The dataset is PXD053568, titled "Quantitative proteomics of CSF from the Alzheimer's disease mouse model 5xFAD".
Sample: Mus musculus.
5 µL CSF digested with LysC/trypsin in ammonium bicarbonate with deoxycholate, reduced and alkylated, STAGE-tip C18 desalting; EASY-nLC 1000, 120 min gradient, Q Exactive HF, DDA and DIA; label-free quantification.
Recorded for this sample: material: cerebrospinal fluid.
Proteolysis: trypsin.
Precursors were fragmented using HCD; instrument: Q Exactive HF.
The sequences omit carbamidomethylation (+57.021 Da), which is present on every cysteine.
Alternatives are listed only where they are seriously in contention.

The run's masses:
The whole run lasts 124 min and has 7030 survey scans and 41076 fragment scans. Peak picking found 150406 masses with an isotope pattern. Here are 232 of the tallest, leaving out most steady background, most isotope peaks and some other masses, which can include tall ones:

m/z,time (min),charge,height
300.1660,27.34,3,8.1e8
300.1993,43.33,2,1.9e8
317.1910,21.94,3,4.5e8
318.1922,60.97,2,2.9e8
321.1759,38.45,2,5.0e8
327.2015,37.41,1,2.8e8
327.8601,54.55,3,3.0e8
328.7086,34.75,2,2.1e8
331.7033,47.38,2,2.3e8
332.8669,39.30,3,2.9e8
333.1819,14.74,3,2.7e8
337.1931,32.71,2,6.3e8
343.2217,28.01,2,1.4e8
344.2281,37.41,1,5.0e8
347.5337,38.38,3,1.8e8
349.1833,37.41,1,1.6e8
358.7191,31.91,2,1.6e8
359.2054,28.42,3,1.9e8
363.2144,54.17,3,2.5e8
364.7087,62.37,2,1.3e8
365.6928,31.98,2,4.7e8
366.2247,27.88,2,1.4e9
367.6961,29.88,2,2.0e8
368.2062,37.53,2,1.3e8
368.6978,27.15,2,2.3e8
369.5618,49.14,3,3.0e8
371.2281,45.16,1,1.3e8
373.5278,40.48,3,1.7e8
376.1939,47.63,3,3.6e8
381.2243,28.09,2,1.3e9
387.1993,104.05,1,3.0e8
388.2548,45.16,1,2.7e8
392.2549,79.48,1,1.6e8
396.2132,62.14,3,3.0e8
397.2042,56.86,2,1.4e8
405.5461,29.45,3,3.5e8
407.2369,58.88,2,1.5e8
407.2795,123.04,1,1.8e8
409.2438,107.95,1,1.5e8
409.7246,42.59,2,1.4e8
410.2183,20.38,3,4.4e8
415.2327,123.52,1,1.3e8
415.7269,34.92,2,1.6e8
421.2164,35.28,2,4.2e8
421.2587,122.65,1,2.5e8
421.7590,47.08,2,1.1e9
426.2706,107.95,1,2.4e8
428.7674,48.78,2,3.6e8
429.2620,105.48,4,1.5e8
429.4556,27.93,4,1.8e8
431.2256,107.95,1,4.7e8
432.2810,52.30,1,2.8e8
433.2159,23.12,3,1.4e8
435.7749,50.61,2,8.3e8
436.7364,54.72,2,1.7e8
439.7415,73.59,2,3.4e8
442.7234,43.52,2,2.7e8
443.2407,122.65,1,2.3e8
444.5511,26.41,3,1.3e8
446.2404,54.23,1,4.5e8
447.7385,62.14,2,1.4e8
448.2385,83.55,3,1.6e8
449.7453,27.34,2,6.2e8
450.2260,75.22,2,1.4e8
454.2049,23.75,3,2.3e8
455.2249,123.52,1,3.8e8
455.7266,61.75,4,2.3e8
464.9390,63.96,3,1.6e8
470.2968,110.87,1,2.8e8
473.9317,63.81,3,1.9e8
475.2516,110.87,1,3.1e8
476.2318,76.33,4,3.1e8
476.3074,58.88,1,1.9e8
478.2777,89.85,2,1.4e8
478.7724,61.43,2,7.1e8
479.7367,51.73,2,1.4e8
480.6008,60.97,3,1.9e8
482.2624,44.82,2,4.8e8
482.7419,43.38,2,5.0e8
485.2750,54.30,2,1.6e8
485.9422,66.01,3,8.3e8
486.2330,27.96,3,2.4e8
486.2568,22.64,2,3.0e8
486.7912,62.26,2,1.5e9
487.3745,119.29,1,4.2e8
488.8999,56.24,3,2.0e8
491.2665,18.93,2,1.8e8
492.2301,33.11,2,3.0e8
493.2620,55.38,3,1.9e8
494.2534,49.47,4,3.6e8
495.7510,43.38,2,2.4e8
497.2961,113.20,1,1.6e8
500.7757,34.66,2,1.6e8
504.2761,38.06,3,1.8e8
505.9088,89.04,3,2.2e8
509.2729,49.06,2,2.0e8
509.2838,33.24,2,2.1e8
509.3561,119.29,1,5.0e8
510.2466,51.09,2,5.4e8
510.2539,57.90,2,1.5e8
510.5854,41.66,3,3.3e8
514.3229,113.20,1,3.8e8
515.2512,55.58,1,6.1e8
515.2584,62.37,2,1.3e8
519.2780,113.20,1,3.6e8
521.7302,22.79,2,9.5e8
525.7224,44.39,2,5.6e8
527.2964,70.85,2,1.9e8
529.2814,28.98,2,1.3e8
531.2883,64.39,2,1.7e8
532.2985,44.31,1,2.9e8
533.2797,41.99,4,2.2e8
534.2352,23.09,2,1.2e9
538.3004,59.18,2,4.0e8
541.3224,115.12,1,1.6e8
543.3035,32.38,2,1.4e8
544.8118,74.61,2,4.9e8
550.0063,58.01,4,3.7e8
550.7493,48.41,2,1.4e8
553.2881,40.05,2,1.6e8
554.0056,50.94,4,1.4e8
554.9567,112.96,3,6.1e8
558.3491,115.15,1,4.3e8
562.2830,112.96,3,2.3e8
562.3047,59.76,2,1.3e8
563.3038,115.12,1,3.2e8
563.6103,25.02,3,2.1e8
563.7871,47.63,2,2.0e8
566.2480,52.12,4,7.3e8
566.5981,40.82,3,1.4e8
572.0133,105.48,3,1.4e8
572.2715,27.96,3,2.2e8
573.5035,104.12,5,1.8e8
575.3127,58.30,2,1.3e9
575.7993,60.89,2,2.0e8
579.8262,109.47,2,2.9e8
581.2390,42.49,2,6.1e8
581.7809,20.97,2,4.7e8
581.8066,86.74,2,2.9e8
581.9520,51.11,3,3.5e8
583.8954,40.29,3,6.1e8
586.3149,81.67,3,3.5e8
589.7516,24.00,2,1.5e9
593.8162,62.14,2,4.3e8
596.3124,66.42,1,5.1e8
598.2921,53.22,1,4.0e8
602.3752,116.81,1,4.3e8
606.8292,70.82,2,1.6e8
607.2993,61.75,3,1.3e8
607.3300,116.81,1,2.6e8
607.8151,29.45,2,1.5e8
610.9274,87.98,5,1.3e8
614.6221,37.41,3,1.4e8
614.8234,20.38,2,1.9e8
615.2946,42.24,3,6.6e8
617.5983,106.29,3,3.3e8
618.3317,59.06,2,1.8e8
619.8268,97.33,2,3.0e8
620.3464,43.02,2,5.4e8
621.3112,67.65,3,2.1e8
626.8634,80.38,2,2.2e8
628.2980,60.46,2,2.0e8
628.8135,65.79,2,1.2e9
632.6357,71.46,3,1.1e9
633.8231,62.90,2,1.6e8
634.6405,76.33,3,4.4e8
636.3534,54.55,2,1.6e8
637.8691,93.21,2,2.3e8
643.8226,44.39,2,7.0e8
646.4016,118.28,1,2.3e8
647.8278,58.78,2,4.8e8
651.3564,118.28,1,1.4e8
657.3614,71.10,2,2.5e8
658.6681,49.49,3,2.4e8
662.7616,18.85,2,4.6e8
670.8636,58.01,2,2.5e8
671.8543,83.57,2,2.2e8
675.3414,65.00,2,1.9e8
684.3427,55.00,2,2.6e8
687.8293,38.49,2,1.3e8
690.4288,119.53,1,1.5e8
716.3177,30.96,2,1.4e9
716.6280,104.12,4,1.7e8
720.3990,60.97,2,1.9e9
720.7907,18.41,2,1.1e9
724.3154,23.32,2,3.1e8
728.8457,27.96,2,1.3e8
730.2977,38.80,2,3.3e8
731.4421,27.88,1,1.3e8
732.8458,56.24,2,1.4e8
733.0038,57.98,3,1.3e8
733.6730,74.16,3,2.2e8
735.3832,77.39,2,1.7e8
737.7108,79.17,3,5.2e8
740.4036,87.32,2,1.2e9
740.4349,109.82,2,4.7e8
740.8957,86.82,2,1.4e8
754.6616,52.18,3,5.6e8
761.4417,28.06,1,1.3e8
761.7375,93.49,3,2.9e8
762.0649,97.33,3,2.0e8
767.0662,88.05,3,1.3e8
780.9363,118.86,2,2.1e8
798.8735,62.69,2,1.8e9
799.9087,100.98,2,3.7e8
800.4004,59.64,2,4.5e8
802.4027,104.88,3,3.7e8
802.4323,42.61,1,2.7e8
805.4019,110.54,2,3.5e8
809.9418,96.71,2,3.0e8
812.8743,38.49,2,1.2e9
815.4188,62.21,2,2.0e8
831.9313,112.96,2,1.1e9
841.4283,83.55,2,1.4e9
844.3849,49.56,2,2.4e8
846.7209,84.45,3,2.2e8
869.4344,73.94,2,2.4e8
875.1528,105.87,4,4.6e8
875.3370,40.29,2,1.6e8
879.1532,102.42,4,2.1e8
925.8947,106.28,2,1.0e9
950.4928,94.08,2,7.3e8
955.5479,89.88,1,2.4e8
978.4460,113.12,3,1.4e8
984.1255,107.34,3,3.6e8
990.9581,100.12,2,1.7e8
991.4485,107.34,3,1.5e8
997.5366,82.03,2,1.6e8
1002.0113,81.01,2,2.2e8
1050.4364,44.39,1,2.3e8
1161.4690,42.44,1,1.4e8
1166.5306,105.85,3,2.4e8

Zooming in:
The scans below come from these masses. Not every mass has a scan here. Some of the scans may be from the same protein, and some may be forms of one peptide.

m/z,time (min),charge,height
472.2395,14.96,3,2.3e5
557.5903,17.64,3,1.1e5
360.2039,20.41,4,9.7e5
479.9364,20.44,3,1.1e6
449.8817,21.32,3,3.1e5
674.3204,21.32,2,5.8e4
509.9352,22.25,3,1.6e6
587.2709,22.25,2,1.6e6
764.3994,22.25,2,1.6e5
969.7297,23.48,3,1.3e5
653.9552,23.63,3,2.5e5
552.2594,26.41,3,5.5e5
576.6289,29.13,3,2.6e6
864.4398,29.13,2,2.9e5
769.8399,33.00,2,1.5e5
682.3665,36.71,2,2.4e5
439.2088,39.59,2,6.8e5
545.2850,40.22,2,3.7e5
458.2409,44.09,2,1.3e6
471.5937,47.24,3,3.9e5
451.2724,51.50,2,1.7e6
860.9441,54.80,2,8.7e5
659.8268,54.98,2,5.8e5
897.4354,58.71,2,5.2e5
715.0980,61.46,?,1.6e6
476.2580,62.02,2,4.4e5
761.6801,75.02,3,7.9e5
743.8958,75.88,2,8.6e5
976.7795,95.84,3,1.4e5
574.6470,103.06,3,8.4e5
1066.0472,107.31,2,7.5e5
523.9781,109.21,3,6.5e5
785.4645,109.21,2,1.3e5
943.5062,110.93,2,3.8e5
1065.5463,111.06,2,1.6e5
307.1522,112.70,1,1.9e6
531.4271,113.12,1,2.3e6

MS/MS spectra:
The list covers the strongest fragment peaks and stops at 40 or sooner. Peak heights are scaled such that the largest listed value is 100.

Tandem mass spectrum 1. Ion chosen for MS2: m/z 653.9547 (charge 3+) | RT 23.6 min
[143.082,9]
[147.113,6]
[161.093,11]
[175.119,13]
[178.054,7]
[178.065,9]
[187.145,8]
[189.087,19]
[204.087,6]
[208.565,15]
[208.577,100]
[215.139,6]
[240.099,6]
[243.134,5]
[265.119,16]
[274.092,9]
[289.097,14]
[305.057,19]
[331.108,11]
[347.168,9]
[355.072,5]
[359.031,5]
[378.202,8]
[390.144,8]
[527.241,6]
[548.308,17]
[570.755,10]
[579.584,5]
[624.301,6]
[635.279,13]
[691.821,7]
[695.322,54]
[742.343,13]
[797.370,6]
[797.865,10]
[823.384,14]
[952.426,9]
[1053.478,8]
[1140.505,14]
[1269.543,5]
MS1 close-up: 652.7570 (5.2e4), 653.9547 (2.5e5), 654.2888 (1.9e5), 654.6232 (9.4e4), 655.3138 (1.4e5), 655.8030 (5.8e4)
Assigned peaks:
y1: 175.119
y3: 347.168
y6: 695.322
y7: 823.384
y8: 952.426
y9: 1053.478
y9^2: 527.241
y10: 1140.505
y10^2: 570.755
y11: 1269.543
y11^2: 635.279
y12^2: 691.821
y13^2: 742.343
b2: 189.087
y14-H2O^2: 797.370
y14-NH3^2: 797.865
b3-H2O: 331.108
a2: 161.093
internal-TL-CO: 187.145
internal-TL: 215.139
internal-LE: 243.134
internal-CQ: 289.097
internal-TCQ: 390.144
Proposed peptide: STCQTLESTEQPNHGDR - secure
Source protein: Macrophage colony-stimulating factor 1 (Csf1, P07141)

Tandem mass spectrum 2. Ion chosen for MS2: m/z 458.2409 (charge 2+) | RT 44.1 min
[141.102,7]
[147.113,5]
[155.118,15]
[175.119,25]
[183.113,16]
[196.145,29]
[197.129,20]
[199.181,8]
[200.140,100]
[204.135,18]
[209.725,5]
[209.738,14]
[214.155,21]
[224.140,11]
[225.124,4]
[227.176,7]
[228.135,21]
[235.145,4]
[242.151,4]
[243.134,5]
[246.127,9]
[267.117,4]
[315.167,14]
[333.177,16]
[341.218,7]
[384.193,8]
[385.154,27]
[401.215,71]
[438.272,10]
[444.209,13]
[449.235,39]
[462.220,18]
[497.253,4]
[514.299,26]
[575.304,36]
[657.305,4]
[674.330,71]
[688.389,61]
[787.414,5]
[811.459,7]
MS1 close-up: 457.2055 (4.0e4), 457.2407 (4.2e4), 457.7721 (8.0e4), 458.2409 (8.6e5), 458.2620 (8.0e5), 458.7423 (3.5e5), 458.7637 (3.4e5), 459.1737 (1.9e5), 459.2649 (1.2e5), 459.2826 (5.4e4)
Assigned peaks:
y1: 175.119
y3: 401.215
y4: 514.299
y5: 674.330
y6: 787.414
b2: 242.151
y3-NH3: 384.193
y5-NH3: 657.305
b2-H2O: 224.140
b2-NH3: 225.124
b3-NH3: 385.154
b4-H2O: 497.253
a2: 214.155
precursor-H2O^2: 449.235
Proposed peptide: QICLPER - secure
Source protein: Extracellular matrix protein 1 (Ecm1, Q61508)

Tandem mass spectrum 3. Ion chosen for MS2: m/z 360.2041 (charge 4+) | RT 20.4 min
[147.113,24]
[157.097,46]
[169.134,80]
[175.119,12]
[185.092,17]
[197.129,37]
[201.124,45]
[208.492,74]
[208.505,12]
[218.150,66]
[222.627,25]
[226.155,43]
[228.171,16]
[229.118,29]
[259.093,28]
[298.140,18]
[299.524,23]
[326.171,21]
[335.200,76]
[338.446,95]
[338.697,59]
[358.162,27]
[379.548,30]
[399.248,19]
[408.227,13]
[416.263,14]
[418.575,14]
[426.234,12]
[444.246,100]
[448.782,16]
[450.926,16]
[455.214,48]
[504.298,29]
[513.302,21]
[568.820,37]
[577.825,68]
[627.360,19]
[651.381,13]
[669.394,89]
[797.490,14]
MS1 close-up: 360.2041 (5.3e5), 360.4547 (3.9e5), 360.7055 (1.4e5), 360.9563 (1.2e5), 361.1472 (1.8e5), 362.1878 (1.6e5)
Assigned peaks:
y1: 147.113
y2: 218.150
y4: 444.246
y4^2: 222.627
y6: 669.394
y6^2: 335.200
y7: 797.490
y7^2: 399.248
y8^2: 448.782
y8^3: 299.524
y9^2: 513.302
y10^2: 577.825
y11^2: 627.360
y11^3: 418.575
y12^3: 450.926
y12^4: 338.446
b2: 185.092
y2-NH3: 201.124
y4-H2O: 426.234
y6-H2O: 651.381
y9-H2O^2: 504.298
y10-H2O^2: 568.820
a2: 157.097
internal-PV-CO: 169.134
internal-PV: 197.129
internal-KP: 226.155
internal-VK: 228.171
internal-VE: 229.118
internal-EE: 259.093
internal-PEA: 298.140
internal-PVE: 326.171
internal-VEE: 358.162
internal-PVEE: 455.214
y12^4 isotope: 338.697
Proposed peptide: SPVEEVKPKPEAK - secure
Source protein: Neurofilament medium polypeptide (Nefm, P08553)

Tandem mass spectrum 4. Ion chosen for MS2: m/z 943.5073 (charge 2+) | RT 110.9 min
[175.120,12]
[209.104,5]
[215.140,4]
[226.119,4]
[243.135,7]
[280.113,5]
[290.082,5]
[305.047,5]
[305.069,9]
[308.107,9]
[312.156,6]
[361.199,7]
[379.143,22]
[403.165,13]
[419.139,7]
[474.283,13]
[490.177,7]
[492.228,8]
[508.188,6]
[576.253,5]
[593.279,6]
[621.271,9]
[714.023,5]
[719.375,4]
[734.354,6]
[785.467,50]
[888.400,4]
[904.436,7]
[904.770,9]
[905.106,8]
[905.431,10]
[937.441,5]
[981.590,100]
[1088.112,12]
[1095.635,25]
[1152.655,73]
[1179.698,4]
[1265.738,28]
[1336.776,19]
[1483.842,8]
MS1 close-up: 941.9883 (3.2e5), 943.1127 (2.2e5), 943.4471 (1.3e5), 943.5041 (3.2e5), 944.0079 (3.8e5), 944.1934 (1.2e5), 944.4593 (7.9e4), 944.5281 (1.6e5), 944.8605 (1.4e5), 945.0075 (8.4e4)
Assigned peaks:
y1: 175.120
y2: 361.199
y3: 474.283
y6: 785.467
y8: 981.590
y9: 1095.635
y10: 1152.655
y11: 1265.738
y12: 1336.776
y13: 1483.842
b2: 243.135
b3: 403.165
b5: 621.271
b6: 734.354
b8-NH3: 888.400
a2: 215.140
a5: 593.279
internal-CF-CO: 280.113
internal-EC: 290.082
internal-CF: 308.107
internal-CFA: 379.143
internal-CFAL: 492.228
internal-ECFA: 508.188
Proposed peptide: LECFALGNPVPTILWR - secure
Source protein: Contactin-4 (Cntn4, Q69Z26)

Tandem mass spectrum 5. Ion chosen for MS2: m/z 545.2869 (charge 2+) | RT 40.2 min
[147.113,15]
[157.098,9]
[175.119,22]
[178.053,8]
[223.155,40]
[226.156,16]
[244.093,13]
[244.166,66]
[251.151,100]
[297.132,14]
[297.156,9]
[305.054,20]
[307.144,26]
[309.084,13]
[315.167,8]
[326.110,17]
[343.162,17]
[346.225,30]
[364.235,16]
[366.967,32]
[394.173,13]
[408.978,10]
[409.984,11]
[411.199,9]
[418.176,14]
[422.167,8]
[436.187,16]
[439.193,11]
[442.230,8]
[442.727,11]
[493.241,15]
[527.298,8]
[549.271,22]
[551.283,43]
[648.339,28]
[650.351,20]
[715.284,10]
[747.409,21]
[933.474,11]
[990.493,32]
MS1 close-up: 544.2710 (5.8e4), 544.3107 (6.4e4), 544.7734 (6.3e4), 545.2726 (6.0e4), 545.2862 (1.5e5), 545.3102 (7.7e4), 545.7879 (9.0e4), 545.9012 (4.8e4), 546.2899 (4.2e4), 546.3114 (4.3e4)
Assigned peaks:
y1: 147.113
y2: 307.144
y3: 436.187
y4: 549.271
y5: 648.339
y6: 747.409
y8: 933.474
y9: 990.493
b2: 157.098
b4: 343.162
b5: 442.230
y3-H2O: 418.176
a4: 315.167
internal-GGE: 244.093
Proposed peptide: VGGEVVIECK - secure
Source protein: Contactin-4 (Cntn4, Q69Z26)

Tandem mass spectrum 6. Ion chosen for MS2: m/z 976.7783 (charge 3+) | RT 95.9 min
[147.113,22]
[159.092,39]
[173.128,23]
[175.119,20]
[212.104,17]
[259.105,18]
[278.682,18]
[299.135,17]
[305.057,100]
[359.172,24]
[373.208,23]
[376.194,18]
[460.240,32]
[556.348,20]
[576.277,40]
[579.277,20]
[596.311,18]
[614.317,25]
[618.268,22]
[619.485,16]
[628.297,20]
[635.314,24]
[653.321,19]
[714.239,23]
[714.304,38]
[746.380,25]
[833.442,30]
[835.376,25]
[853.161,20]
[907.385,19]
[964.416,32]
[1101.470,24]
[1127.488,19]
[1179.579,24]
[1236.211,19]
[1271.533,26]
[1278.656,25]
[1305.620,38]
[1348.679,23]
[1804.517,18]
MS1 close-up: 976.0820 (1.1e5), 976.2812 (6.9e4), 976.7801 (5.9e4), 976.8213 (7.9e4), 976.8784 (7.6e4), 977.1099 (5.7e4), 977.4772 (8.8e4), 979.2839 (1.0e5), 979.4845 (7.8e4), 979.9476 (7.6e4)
Assigned peaks:
y1: 175.119
y3: 376.194
y5: 576.277
y7: 835.376
y8: 964.416
y9: 1127.488
y11: 1271.533
b3: 259.105
b6: 614.317
y3-NH3: 359.172
b6-H2O: 596.311
Proposed peptide: SNGILEIPNFQQEDAGSYECVAENSR with an M+1 precursor - favoured; SNGILEIPN[+0.9840]FQQEDAGSYECVAENSR - outside chance
A deamidated peptide is hard to tell from a heavier isotope of the unmodified one.
Source protein: Contactin-4 (Cntn4, Q69Z26)

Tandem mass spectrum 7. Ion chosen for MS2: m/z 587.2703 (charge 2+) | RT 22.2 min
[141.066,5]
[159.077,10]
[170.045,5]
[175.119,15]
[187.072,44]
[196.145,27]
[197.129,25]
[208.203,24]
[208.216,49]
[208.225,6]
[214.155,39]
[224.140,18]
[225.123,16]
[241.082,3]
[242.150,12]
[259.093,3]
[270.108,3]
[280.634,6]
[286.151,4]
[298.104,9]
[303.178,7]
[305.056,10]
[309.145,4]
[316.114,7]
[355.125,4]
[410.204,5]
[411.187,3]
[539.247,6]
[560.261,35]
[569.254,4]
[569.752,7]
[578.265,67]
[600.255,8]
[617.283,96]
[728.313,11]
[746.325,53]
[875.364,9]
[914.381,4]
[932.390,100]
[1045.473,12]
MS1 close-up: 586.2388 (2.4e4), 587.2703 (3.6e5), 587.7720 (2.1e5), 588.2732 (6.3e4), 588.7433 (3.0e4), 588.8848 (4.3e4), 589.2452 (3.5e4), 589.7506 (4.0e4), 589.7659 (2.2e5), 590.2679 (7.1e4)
Assigned peaks:
y1: 175.119
y2: 303.178
y4: 560.261
y5: 617.283
y5^2: 309.145
y6: 746.325
y7: 875.364
y8: 932.390
y9: 1045.473
b2: 242.150
y2-NH3: 286.151
y5-NH3: 600.255
y6-H2O: 728.313
y8-H2O: 914.381
b2-H2O: 224.140
b2-NH3: 225.123
b4-H2O: 410.204
b4-NH3: 411.187
b5-H2O: 539.247
a2: 214.155
precursor-H2O^2: 578.265
internal-GE-CO: 159.077
internal-GE: 187.072
internal-EE-H2O: 241.082
internal-EE: 259.093
internal-GEE-H2O: 298.104
internal-GEE: 316.114
Proposed peptide: QLGEEGPCQR - secure
Source protein: Triggering receptor expressed on myeloid cells 2 (Trem2, Q99NH8)

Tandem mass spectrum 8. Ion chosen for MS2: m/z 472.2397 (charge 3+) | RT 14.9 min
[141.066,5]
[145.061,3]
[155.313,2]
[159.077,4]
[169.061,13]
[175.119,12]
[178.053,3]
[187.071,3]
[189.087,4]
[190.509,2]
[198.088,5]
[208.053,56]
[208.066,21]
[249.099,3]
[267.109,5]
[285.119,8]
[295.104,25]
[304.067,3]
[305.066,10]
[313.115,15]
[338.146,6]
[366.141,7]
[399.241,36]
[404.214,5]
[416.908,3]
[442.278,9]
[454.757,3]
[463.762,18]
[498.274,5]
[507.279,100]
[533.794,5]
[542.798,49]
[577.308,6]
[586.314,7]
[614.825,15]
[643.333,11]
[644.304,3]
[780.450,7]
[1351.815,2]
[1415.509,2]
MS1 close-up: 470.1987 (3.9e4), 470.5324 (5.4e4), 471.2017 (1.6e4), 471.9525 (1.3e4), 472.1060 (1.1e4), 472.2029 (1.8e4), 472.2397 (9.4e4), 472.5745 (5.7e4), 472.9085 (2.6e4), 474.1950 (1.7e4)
Assigned peaks:
y1: 175.119
y4: 442.278
y8^2: 399.241
y9^2: 463.762
y10^2: 507.279
y11^2: 542.798
y12^2: 586.314
y13^2: 614.825
y14^2: 643.333
b2: 187.071
y8-NH3: 780.450
y9-H2O^2: 454.757
y10-H2O^2: 498.274
y11-H2O^2: 533.794
y12-H2O^2: 577.308
b2-H2O: 169.061
b4-H2O: 313.115
a2: 159.077
internal-GS: 145.061
Proposed peptide: EGGSASEGAARPVAR - secure
Source protein: Macrophage colony-stimulating factor 1 (Csf1, P07141)

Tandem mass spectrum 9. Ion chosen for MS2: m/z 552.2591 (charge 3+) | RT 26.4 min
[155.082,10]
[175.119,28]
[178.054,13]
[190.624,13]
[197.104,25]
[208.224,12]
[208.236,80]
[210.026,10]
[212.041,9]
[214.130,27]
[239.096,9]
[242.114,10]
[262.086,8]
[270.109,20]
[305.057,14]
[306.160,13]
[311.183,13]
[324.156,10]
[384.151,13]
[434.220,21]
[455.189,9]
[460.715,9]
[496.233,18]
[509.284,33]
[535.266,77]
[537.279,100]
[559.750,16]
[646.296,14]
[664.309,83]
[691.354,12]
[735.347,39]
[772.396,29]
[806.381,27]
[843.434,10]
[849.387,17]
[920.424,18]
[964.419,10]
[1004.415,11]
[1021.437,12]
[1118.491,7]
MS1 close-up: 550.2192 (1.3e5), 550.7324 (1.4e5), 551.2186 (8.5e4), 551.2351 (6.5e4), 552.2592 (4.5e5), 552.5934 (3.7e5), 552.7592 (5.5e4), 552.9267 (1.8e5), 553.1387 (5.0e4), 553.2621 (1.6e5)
Assigned peaks:
y1: 175.119
y2: 306.160
y3: 434.220
y4: 535.266
y5: 664.309
y6: 735.347
y7: 849.387
y8: 964.419
y9: 1021.437
y10: 1118.491
y10^2: 559.750
b2: 214.130
b3: 311.183
b5: 537.279
b7: 691.354
b8: 806.381
b9: 920.424
b9^2: 460.715
b10^2: 496.233
y5-H2O: 646.296
y9-NH3: 1004.415
b2-NH3: 197.104
a5: 509.284
internal-PG: 155.082
internal-PGD: 270.109
internal-PPE: 324.156
internal-PGDN: 384.151
internal-PGDNA: 455.189
Proposed peptide: GRPPEPGDNAETQMR - secure
Source protein: Armadillo-like helical domain-containing protein 4 (Armh4, Q8BT18)

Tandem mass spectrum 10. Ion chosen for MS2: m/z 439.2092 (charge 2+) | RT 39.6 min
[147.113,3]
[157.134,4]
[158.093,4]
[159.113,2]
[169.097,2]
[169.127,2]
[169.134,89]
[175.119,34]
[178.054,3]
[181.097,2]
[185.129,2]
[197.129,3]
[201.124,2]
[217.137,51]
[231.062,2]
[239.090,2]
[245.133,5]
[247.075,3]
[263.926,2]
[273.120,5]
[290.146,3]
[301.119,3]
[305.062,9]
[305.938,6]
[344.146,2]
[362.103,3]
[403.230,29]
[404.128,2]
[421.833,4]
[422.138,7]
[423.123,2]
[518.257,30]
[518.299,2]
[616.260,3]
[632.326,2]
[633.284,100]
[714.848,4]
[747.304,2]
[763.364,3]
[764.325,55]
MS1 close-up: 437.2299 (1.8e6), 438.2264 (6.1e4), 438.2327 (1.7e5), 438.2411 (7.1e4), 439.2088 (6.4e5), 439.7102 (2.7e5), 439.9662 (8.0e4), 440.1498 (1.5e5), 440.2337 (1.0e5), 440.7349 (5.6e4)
Assigned peaks:
y1: 175.119
y2: 290.146
y3: 403.230
y4: 518.257
y5: 633.284
y6: 764.325
b2: 245.133
y1-NH3: 158.093
y2-NH3: 273.120
y5-NH3: 616.260
y6-NH3: 747.304
a2: 217.137
internal-DD: 231.062
internal-MD: 247.075
internal-DDL: 344.146
internal-MDD: 362.103
Proposed peptide: LMDDLDR - secure
Source protein: Protein S100-A6 (S100a6, P14069)

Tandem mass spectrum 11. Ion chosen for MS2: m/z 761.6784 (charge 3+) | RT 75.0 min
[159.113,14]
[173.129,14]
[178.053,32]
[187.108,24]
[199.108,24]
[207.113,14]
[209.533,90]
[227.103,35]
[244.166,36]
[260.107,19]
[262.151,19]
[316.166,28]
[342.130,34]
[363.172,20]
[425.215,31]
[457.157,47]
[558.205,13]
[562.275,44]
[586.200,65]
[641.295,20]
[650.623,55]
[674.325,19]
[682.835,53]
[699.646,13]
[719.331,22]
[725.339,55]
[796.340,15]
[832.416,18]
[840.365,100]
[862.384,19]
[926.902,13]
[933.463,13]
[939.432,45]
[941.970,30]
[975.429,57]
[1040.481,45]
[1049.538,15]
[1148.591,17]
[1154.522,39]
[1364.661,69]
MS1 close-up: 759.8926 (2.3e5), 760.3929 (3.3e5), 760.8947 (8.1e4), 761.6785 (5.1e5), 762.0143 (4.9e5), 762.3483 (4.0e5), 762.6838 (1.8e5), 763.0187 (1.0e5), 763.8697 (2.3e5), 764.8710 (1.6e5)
Assigned peaks:
y2: 262.151
y3: 425.215
y4: 562.275
y5: 725.339
y5^2: 363.172
y6: 840.365
y7: 939.432
y8: 1040.481
y9: 1154.522
y11: 1364.661
y11^2: 682.835
y14^2: 862.384
y15^2: 926.902
y16^2: 975.429
y16^3: 650.623
y17^3: 699.646
b2: 187.108
y11-NH3^2: 674.325
b3-H2O: 316.166
a2: 159.113
internal-PE-CO: 199.108
internal-PE: 227.103
internal-PED: 342.130
internal-PEDD: 457.157
internal-PEDDE: 586.200
Proposed peptide: VSFPEDDEPLNTVDYHYSR - secure
Source protein: Semaphorin-6D (Sema6d, Q76KF0)

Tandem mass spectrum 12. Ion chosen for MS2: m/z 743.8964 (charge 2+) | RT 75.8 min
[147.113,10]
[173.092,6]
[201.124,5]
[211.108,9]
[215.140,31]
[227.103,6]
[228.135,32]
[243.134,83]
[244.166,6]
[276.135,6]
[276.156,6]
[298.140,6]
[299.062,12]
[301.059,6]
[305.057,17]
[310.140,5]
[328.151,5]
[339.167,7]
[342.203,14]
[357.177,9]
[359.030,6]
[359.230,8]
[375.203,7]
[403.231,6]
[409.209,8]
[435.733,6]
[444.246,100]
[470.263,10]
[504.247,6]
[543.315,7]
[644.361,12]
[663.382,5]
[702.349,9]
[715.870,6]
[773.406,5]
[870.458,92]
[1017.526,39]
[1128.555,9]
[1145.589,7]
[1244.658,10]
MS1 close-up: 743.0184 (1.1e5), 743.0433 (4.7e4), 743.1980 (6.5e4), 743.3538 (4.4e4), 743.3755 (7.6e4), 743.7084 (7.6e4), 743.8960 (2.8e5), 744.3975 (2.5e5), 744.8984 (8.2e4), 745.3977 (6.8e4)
Assigned peaks:
y1: 147.113
y2: 276.156
y4: 444.246
y5: 543.315
y6: 644.361
y7: 773.406
y8: 870.458
y8^2: 435.733
y9: 1017.526
y10: 1145.589
y11: 1244.658
b2: 243.134
b3: 342.203
b4: 470.263
y10-NH3: 1128.555
a2: 215.140
internal-TV: 201.124
internal-PE: 227.103
internal-VQ: 228.135
internal-QF: 276.135
internal-PAE: 298.140
internal-PET-H2O: 310.140
internal-PET: 328.151
internal-EVQ-H2O: 339.167
internal-EVQ: 357.177
internal-VQF: 375.203
internal-EVQF: 504.247
Proposed peptide: IEVQFPETVPAEK - secure
Source protein: Contactin-4 (Cntn4, Q69Z26)

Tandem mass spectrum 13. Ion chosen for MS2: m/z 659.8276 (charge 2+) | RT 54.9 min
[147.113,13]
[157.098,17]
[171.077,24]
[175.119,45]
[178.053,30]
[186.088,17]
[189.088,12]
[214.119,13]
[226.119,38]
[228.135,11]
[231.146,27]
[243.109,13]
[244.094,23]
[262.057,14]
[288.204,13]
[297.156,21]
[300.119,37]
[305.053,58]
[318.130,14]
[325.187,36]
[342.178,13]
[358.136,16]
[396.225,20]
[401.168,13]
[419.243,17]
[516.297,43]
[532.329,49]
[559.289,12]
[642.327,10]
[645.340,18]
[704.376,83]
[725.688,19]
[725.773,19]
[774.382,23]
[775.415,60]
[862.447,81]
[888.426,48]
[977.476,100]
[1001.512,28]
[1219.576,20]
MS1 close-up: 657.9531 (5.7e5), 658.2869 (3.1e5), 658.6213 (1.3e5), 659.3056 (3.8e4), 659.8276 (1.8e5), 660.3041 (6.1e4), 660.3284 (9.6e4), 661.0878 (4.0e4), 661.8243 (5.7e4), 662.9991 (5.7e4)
Assigned peaks:
y1: 175.119
y2: 288.204
y3: 419.243
y4: 532.329
y6: 704.376
y7: 775.415
y8: 862.447
y9: 977.476
y12: 1219.576
b2: 157.098
b3: 214.119
b4: 342.178
internal-GQ: 186.088
internal-GGQ: 243.109
internal-QD: 244.094
internal-GGQD: 358.136
Proposed peptide: VGGQDSAGDLMIR - secure
Source protein: Contactin-4 (Cntn4, Q69Z26)

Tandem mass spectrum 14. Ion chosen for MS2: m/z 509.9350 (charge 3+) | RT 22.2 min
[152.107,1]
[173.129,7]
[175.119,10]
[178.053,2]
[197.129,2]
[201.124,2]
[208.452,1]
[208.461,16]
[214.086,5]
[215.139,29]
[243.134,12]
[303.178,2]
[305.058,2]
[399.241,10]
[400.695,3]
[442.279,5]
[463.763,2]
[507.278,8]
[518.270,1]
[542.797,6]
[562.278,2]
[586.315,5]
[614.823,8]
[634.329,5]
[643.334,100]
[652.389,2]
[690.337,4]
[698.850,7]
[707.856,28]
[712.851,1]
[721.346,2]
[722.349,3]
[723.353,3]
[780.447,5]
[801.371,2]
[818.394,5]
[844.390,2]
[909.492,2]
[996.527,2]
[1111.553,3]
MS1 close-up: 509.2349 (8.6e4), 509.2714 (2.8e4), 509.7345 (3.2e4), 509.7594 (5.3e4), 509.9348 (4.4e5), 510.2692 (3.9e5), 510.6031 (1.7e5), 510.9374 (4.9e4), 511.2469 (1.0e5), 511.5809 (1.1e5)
Against scan 8, the neutral mass is about 113.09 Da heavier. Shared peaks include scan 8's y4, y8^2, y9^2, y10^2, y11^2, y12^2, y13^2 and y14^2.
Assigned peaks:
y1: 175.119
y4: 442.279
y8^2: 399.241
y9^2: 463.763
y10^2: 507.278
y11^2: 542.797
y12^2: 586.315
y13^2: 614.823
y14^2: 643.334
y15^2: 707.856
b2: 243.134
y6-NH3: 652.389
y8-NH3: 780.447
y9-NH3: 909.492
y10-NH3: 996.527
y14-H2O^2: 634.329
y15-H2O^2: 698.850
a2: 215.139
internal-PV: 197.129
Proposed peptide: LEGGSASEGAARPVAR - secure
Source protein: Macrophage colony-stimulating factor 1 (Csf1, P07141)

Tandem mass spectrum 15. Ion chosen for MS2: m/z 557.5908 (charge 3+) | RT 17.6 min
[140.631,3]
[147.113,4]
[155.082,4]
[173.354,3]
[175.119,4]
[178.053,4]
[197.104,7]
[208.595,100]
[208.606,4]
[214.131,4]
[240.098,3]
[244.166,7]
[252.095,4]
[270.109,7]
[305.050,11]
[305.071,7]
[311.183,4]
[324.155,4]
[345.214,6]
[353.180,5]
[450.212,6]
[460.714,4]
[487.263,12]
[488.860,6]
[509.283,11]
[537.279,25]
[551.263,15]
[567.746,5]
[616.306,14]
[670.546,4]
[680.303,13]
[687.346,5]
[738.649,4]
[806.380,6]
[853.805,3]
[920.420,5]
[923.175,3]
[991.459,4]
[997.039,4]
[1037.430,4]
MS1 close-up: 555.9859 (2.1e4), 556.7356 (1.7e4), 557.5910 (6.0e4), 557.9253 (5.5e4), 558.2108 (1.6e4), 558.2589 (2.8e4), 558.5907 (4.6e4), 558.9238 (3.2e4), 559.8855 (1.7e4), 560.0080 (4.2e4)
Relative to scan 9, this peptide measures about 16.00 Da heavier. The peaks in common include that scan's b2, b3, b5, b8, b9, b9^2 and y1. Moved by the same mass, divided by the ion's charge: that scan's y3 to 450.212, y4 to 551.263, y5 to 680.303, y9 to 1037.430, y10^2 to 567.746.
Assigned peaks:
y1: 175.119
y3: 450.212
y4: 551.263
y5: 680.303
y9: 1037.430
y10^2: 567.746
b2: 214.131
b3: 311.183
b5: 537.279
b8: 806.380
b9: 920.420
b9^2: 460.714
b10: 991.459
y4-CH4SO: 487.263
y5-CH4SO: 616.306
y6-CH4SO: 687.346
b2-NH3: 197.104
a5: 509.283
internal-PGD: 270.109
internal-PPE: 324.155
Proposed peptide: GRPPEPGDNAETQM[+15.9949]R - secure
Source protein: Armadillo-like helical domain-containing protein 4 (Armh4, Q8BT18)

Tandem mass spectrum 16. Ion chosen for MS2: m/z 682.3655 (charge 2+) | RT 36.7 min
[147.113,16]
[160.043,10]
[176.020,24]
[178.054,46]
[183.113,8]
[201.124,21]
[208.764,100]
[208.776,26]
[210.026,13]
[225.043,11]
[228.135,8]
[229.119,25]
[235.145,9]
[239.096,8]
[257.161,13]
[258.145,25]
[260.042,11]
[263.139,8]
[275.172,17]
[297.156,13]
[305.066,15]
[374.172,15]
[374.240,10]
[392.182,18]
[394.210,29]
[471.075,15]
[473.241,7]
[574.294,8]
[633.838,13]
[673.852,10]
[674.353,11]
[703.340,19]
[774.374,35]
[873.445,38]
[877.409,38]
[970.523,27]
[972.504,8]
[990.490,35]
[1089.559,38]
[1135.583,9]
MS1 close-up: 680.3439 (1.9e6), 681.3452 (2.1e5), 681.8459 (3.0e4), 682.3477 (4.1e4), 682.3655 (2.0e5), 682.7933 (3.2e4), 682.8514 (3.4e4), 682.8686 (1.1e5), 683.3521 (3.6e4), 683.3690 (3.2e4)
Assigned peaks:
y1: 147.113
y2: 275.172
y3: 374.240
y8: 970.523
y11^2: 633.838
b4: 394.210
b8: 877.409
b9: 990.490
b10: 1089.559
y2-H2O: 257.161
y2-NH3: 258.145
precursor-NH3^2: 673.852
internal-PAQ: 297.156
precursor-NH3^2 isotope: 674.353
Proposed peptide: PPAQPQEEIVQK - secure
Source protein: Extracellular matrix protein 1 (Ecm1, Q61508)

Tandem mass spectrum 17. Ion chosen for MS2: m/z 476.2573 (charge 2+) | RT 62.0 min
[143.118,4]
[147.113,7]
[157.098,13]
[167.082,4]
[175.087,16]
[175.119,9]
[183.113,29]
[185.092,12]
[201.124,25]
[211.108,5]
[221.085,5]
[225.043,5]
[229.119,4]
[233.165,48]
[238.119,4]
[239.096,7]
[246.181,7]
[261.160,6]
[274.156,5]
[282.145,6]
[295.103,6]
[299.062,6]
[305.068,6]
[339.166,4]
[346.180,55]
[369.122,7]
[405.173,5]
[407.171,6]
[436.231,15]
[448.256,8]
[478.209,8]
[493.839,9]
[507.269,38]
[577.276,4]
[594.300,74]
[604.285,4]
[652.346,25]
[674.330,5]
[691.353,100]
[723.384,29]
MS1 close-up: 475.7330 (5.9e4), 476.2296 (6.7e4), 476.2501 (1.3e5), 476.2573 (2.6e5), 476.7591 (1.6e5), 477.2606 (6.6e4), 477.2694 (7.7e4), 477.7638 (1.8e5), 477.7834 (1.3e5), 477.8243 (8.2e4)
Assigned peaks:
y1: 175.119
y4: 436.231
y5: 507.269
y6: 594.300
y7: 691.353
y7^2: 346.180
b2: 261.160
y6-NH3: 577.276
y7-NH3: 674.330
a2: 233.165
internal-PS-CO: 157.098
internal-PS-H2O: 167.082
internal-PS: 185.092
Proposed peptide: LFPSAGGFR - probable
Source protein: Armadillo-like helical domain-containing protein 4 (Armh4, Q8BT18)

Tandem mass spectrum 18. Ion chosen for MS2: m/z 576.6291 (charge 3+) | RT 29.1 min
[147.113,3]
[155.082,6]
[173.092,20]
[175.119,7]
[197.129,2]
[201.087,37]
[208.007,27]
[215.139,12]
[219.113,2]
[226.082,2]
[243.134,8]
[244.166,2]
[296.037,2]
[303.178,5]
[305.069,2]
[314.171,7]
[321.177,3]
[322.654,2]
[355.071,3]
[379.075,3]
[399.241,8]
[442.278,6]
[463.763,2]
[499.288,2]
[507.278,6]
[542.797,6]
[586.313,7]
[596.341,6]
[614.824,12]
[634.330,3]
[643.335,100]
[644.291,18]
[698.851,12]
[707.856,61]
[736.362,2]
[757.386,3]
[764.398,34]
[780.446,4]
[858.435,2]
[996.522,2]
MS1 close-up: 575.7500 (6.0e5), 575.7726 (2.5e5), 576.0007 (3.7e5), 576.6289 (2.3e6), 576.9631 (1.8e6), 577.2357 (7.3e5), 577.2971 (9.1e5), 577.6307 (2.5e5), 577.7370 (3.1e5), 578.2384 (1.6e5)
Relative to scan 14, this peptide measures about 200.08 Da heavier. Shared peaks include that scan's y8^2, y9^2, y10^2, y11^2, y12^2, y13^2, y14^2 and y15^2.
Assigned peaks:
y1: 175.119
y4: 442.278
y8^2: 399.241
y9^2: 463.763
y10^2: 507.278
y11^2: 542.797
y12^2: 586.313
y13^2: 614.824
y14^2: 643.335
y15^2: 707.856
y16^2: 764.398
b2: 201.087
b3: 314.171
b7: 644.291
y8-NH3: 780.446
y10-NH3: 996.522
y14-H2O^2: 634.330
y15-H2O^2: 698.851
a2: 173.092
internal-PV: 197.129
internal-EL-CO: 215.139
internal-EL: 243.134
Proposed peptide: AELEGGSASEGAARPVAR - secure
Source protein: Macrophage colony-stimulating factor 1 (Csf1, P07141)

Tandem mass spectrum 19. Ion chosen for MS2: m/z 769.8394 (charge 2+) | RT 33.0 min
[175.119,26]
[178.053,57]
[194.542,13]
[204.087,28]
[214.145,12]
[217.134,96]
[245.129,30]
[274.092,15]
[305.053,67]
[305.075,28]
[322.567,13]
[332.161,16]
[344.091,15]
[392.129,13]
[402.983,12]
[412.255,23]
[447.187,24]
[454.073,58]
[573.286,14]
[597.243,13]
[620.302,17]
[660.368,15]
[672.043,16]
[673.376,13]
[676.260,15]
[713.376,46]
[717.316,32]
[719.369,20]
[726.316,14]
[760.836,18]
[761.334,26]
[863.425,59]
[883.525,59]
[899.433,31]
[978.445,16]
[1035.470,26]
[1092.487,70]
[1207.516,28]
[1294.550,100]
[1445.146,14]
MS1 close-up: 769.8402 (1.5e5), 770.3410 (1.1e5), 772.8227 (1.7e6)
Assigned peaks:
y1: 175.119
y6: 719.369
y8: 863.425
y9: 978.445
y10: 1035.470
y11: 1092.487
y12: 1207.516
y13: 1294.550
b2: 245.129
b3: 332.161
b4: 447.187
b7: 676.260
a2: 217.134
precursor-H2O^2: 760.836
precursor-H2O^2 isotope: 761.334
Proposed peptide: PFSDGGDGSSSEQIR - secure
Source protein: Contactin-4 (Cntn4, Q69Z26)

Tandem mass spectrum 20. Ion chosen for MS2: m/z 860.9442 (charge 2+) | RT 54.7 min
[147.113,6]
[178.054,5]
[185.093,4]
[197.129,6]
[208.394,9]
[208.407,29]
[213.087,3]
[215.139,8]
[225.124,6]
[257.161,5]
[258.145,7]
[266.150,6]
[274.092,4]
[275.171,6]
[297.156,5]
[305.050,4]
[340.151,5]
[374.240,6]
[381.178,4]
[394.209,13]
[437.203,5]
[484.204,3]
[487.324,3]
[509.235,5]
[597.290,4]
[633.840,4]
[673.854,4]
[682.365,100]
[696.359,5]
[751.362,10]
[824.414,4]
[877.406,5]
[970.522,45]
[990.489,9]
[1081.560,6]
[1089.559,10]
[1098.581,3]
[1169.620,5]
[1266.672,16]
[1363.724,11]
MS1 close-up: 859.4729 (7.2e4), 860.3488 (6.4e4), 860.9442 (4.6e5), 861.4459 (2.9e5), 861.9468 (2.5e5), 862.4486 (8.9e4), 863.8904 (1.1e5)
Against scan 16, this peptide measures about 357.16 Da heavier. Shared peaks include scan 16's y1, y2, y3, y8 and y11^2. Shifted by that mass: scan 16's b4 to 751.362 (b7 here).
Assigned peaks:
y1: 147.113
y2: 275.171
y3: 374.240
y4: 487.324
y8: 970.522
y9: 1098.581
y10: 1169.620
y11: 1266.672
y11^2: 633.840
y12: 1363.724
y12^2: 682.365
b7: 751.362
y2-H2O: 257.161
y2-NH3: 258.145
y9-NH3: 1081.560
y12-NH3^2: 673.854
b2-H2O: 225.124
b3-H2O: 340.151
b4-H2O: 437.203
a2: 215.139
internal-DP-CO: 185.093
internal-DP: 213.087
internal-PPA: 266.150
internal-PAQ: 297.156
internal-DPPA: 381.178
internal-PPAQ: 394.209
internal-PQEE: 484.204
internal-PQEEI: 597.290
internal-PQEEIV: 696.359
Proposed peptide: EIDPPAQPQEEIVQK - secure
Source protein: Extracellular matrix protein 1 (Ecm1, Q61508)

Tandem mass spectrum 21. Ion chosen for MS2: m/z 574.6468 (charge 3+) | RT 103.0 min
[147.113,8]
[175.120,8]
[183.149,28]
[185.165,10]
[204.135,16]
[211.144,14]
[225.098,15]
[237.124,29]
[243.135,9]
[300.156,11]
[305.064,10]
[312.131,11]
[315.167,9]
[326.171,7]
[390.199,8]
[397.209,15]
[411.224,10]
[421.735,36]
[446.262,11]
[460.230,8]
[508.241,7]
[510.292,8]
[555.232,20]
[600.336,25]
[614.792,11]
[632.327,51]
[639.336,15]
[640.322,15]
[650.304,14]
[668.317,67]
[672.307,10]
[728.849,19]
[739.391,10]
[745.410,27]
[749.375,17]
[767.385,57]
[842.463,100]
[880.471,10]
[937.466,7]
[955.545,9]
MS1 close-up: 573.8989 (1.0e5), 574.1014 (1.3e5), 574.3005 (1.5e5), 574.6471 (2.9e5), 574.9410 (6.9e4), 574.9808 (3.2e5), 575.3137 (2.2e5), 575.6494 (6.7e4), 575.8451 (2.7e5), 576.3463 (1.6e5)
Assigned peaks:
y1: 147.113
y2: 204.135
y4: 446.262
y6: 632.327
y7: 745.410
y8: 842.463
y8^2: 421.735
y9: 955.545
b2: 225.098
b3: 312.131
b5: 555.232
b6: 668.317
b7: 767.385
b8: 880.471
y3-H2O: 315.167
b6-H2O: 650.304
b7-H2O: 749.375
a6: 640.322
a7: 739.391
internal-LP-CO: 183.149
internal-LP: 211.144
internal-EL: 243.135
internal-LGE: 300.156
internal-PLGE: 397.209
internal-PLGEL: 510.292
internal-PLGELE: 639.336
Proposed peptide: SHSWGIVLPLGELEGK - secure
Source protein: Macrophage colony-stimulating factor 1 (Csf1, P07141)

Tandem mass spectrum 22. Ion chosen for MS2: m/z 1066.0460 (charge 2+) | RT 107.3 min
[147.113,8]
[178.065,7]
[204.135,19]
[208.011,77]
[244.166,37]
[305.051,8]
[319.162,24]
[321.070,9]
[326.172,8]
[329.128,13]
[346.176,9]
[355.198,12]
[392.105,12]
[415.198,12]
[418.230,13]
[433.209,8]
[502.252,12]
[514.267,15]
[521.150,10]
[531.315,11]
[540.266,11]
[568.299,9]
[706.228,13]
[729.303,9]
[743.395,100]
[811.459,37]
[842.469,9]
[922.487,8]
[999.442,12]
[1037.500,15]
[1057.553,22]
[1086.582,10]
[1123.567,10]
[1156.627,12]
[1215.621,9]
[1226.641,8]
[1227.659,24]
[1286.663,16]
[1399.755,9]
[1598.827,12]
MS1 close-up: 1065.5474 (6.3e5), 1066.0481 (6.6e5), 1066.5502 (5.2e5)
Assigned peaks:
y1: 147.113
y2: 204.135
y3: 319.162
y4: 418.230
y5: 531.315
y7: 743.395
y8: 842.469
y10: 1057.553
y11: 1156.627
y12: 1227.659
y15: 1598.827
b3: 346.176
b4: 433.209
b4-H2O: 415.198
b5-H2O: 514.267
internal-PDL: 326.172
internal-PDLVD: 540.266
Proposed peptide: TPFSVGWQAVNTVPDLVDGK with an M+1 precursor - probable
Source protein: Contactin-4 (Cntn4, Q69Z26)

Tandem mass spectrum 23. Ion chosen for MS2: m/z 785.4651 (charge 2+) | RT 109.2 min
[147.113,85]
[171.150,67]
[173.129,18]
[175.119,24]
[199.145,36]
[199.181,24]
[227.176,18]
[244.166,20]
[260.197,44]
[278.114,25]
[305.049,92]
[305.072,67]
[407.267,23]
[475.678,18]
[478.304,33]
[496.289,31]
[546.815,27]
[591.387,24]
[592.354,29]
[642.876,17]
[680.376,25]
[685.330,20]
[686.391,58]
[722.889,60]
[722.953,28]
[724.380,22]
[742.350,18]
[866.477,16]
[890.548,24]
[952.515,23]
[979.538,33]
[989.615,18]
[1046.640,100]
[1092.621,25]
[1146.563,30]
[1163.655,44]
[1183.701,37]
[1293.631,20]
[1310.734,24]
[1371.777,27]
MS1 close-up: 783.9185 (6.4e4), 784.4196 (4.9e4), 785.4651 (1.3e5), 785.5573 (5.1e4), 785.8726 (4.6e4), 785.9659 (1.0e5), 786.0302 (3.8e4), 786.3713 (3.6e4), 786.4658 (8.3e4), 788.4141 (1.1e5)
Assigned peaks:
y1: 147.113
y2: 260.197
y3: 407.267
y4: 478.304
y5: 591.387
y7: 890.548
y8: 989.615
y9: 1046.640
y10: 1183.701
y10^2: 592.354
y11^2: 642.876
y12: 1371.777
y12^2: 686.391
b2: 199.145
b7: 680.376
b9: 979.538
b10: 1092.621
b10^2: 546.815
b11: 1163.655
b12: 1310.734
a2: 171.150
internal-LL-CO: 199.181
internal-LL: 227.176
Proposed peptide: VVSTHGVWLLAFLK - secure
Source protein: Triggering receptor expressed on myeloid cells 2 (Trem2, Q99NH8)

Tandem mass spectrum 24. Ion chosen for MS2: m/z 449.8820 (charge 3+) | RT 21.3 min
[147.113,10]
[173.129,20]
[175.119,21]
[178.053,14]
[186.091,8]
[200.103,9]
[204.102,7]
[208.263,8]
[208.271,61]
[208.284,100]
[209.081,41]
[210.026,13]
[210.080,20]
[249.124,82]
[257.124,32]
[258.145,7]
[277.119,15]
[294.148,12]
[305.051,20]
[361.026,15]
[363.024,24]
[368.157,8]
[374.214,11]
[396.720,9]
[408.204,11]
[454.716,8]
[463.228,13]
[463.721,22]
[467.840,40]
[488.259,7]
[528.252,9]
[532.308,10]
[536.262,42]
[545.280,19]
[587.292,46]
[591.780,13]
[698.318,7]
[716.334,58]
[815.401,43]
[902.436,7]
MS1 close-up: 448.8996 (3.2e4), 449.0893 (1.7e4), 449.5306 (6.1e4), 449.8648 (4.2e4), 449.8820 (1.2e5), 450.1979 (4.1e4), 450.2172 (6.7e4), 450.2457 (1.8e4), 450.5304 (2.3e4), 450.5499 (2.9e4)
Assigned peaks:
y1: 175.119
y5: 587.292
y5^2: 294.148
y6: 716.334
y7: 815.401
y7^2: 408.204
y10^2: 536.262
b2: 277.119
y6-H2O: 698.318
y8-H2O^2: 463.228
y8-NH3^2: 463.721
y11-H2O^2: 591.780
a2: 249.124
internal-AQ: 200.103
internal-GAQ: 257.124
Proposed peptide: FEGAQVEHSTSR - probable
Source protein: Triggering receptor expressed on myeloid cells 2 (Trem2, Q99NH8)

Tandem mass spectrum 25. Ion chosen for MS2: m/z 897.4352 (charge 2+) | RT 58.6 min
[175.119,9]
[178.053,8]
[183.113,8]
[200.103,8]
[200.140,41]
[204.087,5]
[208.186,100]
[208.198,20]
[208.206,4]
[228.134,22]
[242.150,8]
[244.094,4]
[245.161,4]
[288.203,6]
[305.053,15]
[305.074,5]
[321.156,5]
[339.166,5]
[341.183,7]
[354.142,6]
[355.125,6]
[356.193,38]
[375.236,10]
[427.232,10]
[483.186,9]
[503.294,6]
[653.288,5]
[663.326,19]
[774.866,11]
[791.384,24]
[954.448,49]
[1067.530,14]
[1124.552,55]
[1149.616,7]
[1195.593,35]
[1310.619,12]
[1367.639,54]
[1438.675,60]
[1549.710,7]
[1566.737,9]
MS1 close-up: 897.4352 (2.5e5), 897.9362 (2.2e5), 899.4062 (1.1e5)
Assigned peaks:
y1: 175.119
y2: 288.203
y3: 375.236
y4: 503.294
y5: 663.326
y6: 791.384
y7: 954.448
y8: 1067.530
y9: 1124.552
y10: 1195.593
y11: 1310.619
y12: 1367.639
y13: 1438.675
y14: 1566.737
b2: 228.134
b3: 356.193
b4: 427.232
y14-NH3: 1549.710
y14-H2O^2: 774.866
b3-NH3: 339.166
b7-NH3: 653.288
a2: 200.140
internal-QA: 200.103
internal-LQ: 242.150
internal-AGD: 244.094
Proposed peptide: NLQAGDAGLYQCQSLR - secure
Source protein: Triggering receptor expressed on myeloid cells 2 (Trem2, Q99NH8)

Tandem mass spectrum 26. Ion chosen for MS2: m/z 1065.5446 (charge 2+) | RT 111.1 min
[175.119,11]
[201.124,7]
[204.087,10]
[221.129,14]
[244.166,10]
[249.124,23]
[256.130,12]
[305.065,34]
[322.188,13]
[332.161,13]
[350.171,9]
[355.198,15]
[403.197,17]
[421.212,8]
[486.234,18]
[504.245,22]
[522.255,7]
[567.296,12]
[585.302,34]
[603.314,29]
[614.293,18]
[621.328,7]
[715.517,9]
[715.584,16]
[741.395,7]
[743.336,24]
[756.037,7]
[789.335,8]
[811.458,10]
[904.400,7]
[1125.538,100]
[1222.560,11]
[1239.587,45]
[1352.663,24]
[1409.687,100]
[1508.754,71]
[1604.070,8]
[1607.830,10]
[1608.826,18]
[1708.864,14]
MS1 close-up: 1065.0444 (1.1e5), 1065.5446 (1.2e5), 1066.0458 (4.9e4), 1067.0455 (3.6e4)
Assigned peaks:
y1: 175.119
y2: 322.188
y4: 614.293
y5: 743.336
y8: 1125.538
y9: 1239.587
y10: 1352.663
y11: 1409.687
y12: 1508.754
y13: 1607.830
y14: 1708.864
b2: 249.124
b3: 350.171
b4: 421.212
b5: 522.255
b6: 621.328
y9-NH3: 1222.560
b3-H2O: 332.161
b4-H2O: 403.197
b5-H2O: 504.245
b6-H2O: 603.314
a2: 221.129
internal-TV: 201.124
y13 isotope: 1608.826
Proposed peptide: TFTATVVGLNPWVEYEFR with an M+1 precursor - secure
Source protein: Contactin-4 (Cntn4, Q69Z26)

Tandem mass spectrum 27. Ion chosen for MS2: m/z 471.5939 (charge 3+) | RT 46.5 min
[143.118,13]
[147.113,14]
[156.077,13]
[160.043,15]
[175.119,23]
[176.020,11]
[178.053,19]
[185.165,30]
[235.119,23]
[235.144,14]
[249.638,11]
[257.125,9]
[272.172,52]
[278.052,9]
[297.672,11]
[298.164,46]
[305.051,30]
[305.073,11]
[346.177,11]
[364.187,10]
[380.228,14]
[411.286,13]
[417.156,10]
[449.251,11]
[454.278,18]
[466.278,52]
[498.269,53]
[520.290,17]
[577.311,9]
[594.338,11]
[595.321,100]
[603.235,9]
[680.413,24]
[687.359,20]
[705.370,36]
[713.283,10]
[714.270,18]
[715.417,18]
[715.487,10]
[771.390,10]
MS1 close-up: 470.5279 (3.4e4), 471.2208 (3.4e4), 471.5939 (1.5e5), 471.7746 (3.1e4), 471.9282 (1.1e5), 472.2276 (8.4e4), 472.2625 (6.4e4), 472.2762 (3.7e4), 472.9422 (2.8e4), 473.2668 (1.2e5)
Assigned peaks:
y1: 175.119
y2: 272.172
y4: 498.269
y4^2: 249.638
y5: 595.321
y5^2: 298.164
b2: 235.119
b4: 449.251
b5: 520.290
b6: 577.311
b7: 705.370
b7-H2O: 687.359
internal-AGQ: 257.125
Proposed peptide: PHTLAGQLPPEPR - secure
Source protein: Extracellular matrix protein 1 (Ecm1, Q61508)

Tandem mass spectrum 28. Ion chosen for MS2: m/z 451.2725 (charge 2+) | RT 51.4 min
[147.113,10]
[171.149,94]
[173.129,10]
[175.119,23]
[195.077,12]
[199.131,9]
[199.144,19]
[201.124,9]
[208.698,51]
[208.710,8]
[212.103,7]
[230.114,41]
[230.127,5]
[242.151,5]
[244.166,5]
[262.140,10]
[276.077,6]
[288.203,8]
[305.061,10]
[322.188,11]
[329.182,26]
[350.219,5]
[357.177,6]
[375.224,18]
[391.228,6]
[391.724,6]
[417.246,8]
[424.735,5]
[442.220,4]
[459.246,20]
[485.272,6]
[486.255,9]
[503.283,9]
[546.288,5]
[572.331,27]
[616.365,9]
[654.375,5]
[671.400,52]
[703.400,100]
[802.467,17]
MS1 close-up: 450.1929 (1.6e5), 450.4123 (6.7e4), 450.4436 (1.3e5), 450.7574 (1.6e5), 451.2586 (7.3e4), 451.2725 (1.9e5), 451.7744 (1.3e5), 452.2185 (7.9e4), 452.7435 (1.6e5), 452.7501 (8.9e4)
Assigned peaks:
y1: 147.113
y2: 262.140
y3: 375.224
y4: 503.283
y5: 616.365
y6: 703.400
y7: 802.467
b2: 199.144
y4-H2O: 485.272
y4-NH3: 486.255
a2: 171.149
internal-SL-CO: 173.129
internal-SL: 201.124
internal-LQ: 242.151
internal-SLQ: 329.182
internal-QLD: 357.177
Proposed peptide: VVSLQLDK - secure
Source protein: Semaphorin-6D (Sema6d, Q76KF0)

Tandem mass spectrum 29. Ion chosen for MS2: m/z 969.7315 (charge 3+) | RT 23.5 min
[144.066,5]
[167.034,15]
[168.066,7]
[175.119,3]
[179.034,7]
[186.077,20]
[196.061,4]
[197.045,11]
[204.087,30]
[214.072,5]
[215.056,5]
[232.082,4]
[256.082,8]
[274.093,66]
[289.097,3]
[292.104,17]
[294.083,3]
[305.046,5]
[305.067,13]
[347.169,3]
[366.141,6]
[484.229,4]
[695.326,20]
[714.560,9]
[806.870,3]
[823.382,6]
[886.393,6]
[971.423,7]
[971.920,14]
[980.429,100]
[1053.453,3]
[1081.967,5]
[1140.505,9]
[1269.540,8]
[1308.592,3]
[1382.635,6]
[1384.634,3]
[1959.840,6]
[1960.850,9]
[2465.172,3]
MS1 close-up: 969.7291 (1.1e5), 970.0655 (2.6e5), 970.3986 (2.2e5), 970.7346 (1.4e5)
Assigned peaks:
y1: 175.119
y3: 347.169
y4: 484.229
y6: 695.326
y7: 823.382
y10: 1140.505
y11: 1269.540
y12: 1382.635
y15^2: 886.393
HexNAc fragment oxonium: 144.066
HexNAc-2H2O oxonium: 168.066
HexNAc-H2O oxonium: 186.077
HexNAc oxonium: 204.087
NeuAc-H2O oxonium: 274.093
NeuAc oxonium: 292.104
HexHexNAc oxonium: 366.141
Y0^2: 980.429
Y1^2: 1081.967
Y0: 1959.840
internal-CQ: 289.097
Y0 isotope: 1960.850
Proposed peptide: STCQTLESTEQPNHGDR + O-linked sugar of composition HexNAc1Hex1NeuAc2 (+947.323 Da) (site open) - probable
Source protein: Macrophage colony-stimulating factor 1 (Csf1, P07141)

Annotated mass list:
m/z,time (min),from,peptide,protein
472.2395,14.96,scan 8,EGGSASEGAARPVAR,Csf1
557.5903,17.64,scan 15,GRPPEPGDNAETQM[+15.9949]R,Armh4
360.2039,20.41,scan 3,SPVEEVKPKPEAK,Nefm
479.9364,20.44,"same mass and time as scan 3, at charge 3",SPVEEVKPKPEAK,Nefm
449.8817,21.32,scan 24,FEGAQVEHSTSR,Trem2
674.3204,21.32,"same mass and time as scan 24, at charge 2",FEGAQVEHSTSR,Trem2
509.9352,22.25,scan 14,LEGGSASEGAARPVAR,Csf1
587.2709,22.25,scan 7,QLGEEGPCQR,Trem2
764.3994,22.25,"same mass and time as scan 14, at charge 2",LEGGSASEGAARPVAR,Csf1
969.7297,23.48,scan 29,STCQTLESTEQPNHGDR with O-linked sugar of composition HexNAc1Hex1NeuAc2 (+947.323 Da); the site is not settled,Csf1
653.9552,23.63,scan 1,STCQTLESTEQPNHGDR,Csf1
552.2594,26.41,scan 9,GRPPEPGDNAETQMR,Armh4
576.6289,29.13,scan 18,AELEGGSASEGAARPVAR,Csf1
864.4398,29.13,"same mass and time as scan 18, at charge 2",AELEGGSASEGAARPVAR,Csf1
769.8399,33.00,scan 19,PFSDGGDGSSSEQIR,Cntn4
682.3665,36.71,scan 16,PPAQPQEEIVQK,Ecm1
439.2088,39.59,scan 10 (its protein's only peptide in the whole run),LMDDLDR,S100a6 (rests on one peptide)
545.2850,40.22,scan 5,VGGEVVIECK,Cntn4
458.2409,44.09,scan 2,QICLPER,Ecm1
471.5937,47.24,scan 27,PHTLAGQLPPEPR,Ecm1
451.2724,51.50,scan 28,VVSLQLDK,Sema6d
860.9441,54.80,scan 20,EIDPPAQPQEEIVQK,Ecm1
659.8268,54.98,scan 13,VGGQDSAGDLMIR,Cntn4
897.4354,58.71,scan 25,NLQAGDAGLYQCQSLR,Trem2
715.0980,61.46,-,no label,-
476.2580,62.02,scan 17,LFPSAGGFR,Armh4
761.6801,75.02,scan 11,VSFPEDDEPLNTVDYHYSR,Sema6d
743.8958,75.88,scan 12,IEVQFPETVPAEK,Cntn4
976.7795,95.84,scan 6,SNGILEIPNFQQEDAGSYECVAENSR with an M+1 precursor (uncertain),Cntn4
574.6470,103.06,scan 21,SHSWGIVLPLGELEGK,Csf1
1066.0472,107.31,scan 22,TPFSVGWQAVNTVPDLVDGK with an M+1 precursor,Cntn4
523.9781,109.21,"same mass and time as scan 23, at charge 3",VVSTHGVWLLAFLK,Trem2
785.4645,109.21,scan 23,VVSTHGVWLLAFLK,Trem2
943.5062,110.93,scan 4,LECFALGNPVPTILWR,Cntn4
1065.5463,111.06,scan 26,TFTATVVGLNPWVEYEFR with an M+1 precursor,Cntn4
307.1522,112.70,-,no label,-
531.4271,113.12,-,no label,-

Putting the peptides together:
- Scans 1, 8, 14, 18, 21 and 29: 5 peptides of Macrophage colony-stimulating factor 1 (Csf1, P07141). These scans cover residues 256-272, 425-440 and 450-467 of its 552 residues.
- Scans 2, 16, 20 and 27: 4 peptides of Extracellular matrix protein 1 (Ecm1, Q61508). These scans cover residues 133-147, 151-163 and 198-204 of its 559 residues.
- Scans 4, 5, 6, 12, 13, 19, 22 and 26: 8 peptides of Contactin-4 (Cntn4, Q69Z26). These scans cover residues 227-239, 245-260, 276-301, 421-430, 552-564, 636-673 and 974-988 of its 1026 residues.
- Scans 7, 23, 24 and 25: 4 peptides of Triggering receptor expressed on myeloid cells 2 (Trem2, Q99NH8). These scans cover residues 53-76, 99-114 and 150-161 of its 227 residues.
- Scans 9, 15 and 17: 2 peptides of Armadillo-like helical domain-containing protein 4 (Armh4, Q8BT18). These scans cover residues 331-345 and 420-428 of its 775 residues.
- Scans 11 and 28: 2 peptides of Semaphorin-6D (Sema6d, Q76KF0). These scans cover residues 21-39 and 487-494 of its 1073 residues.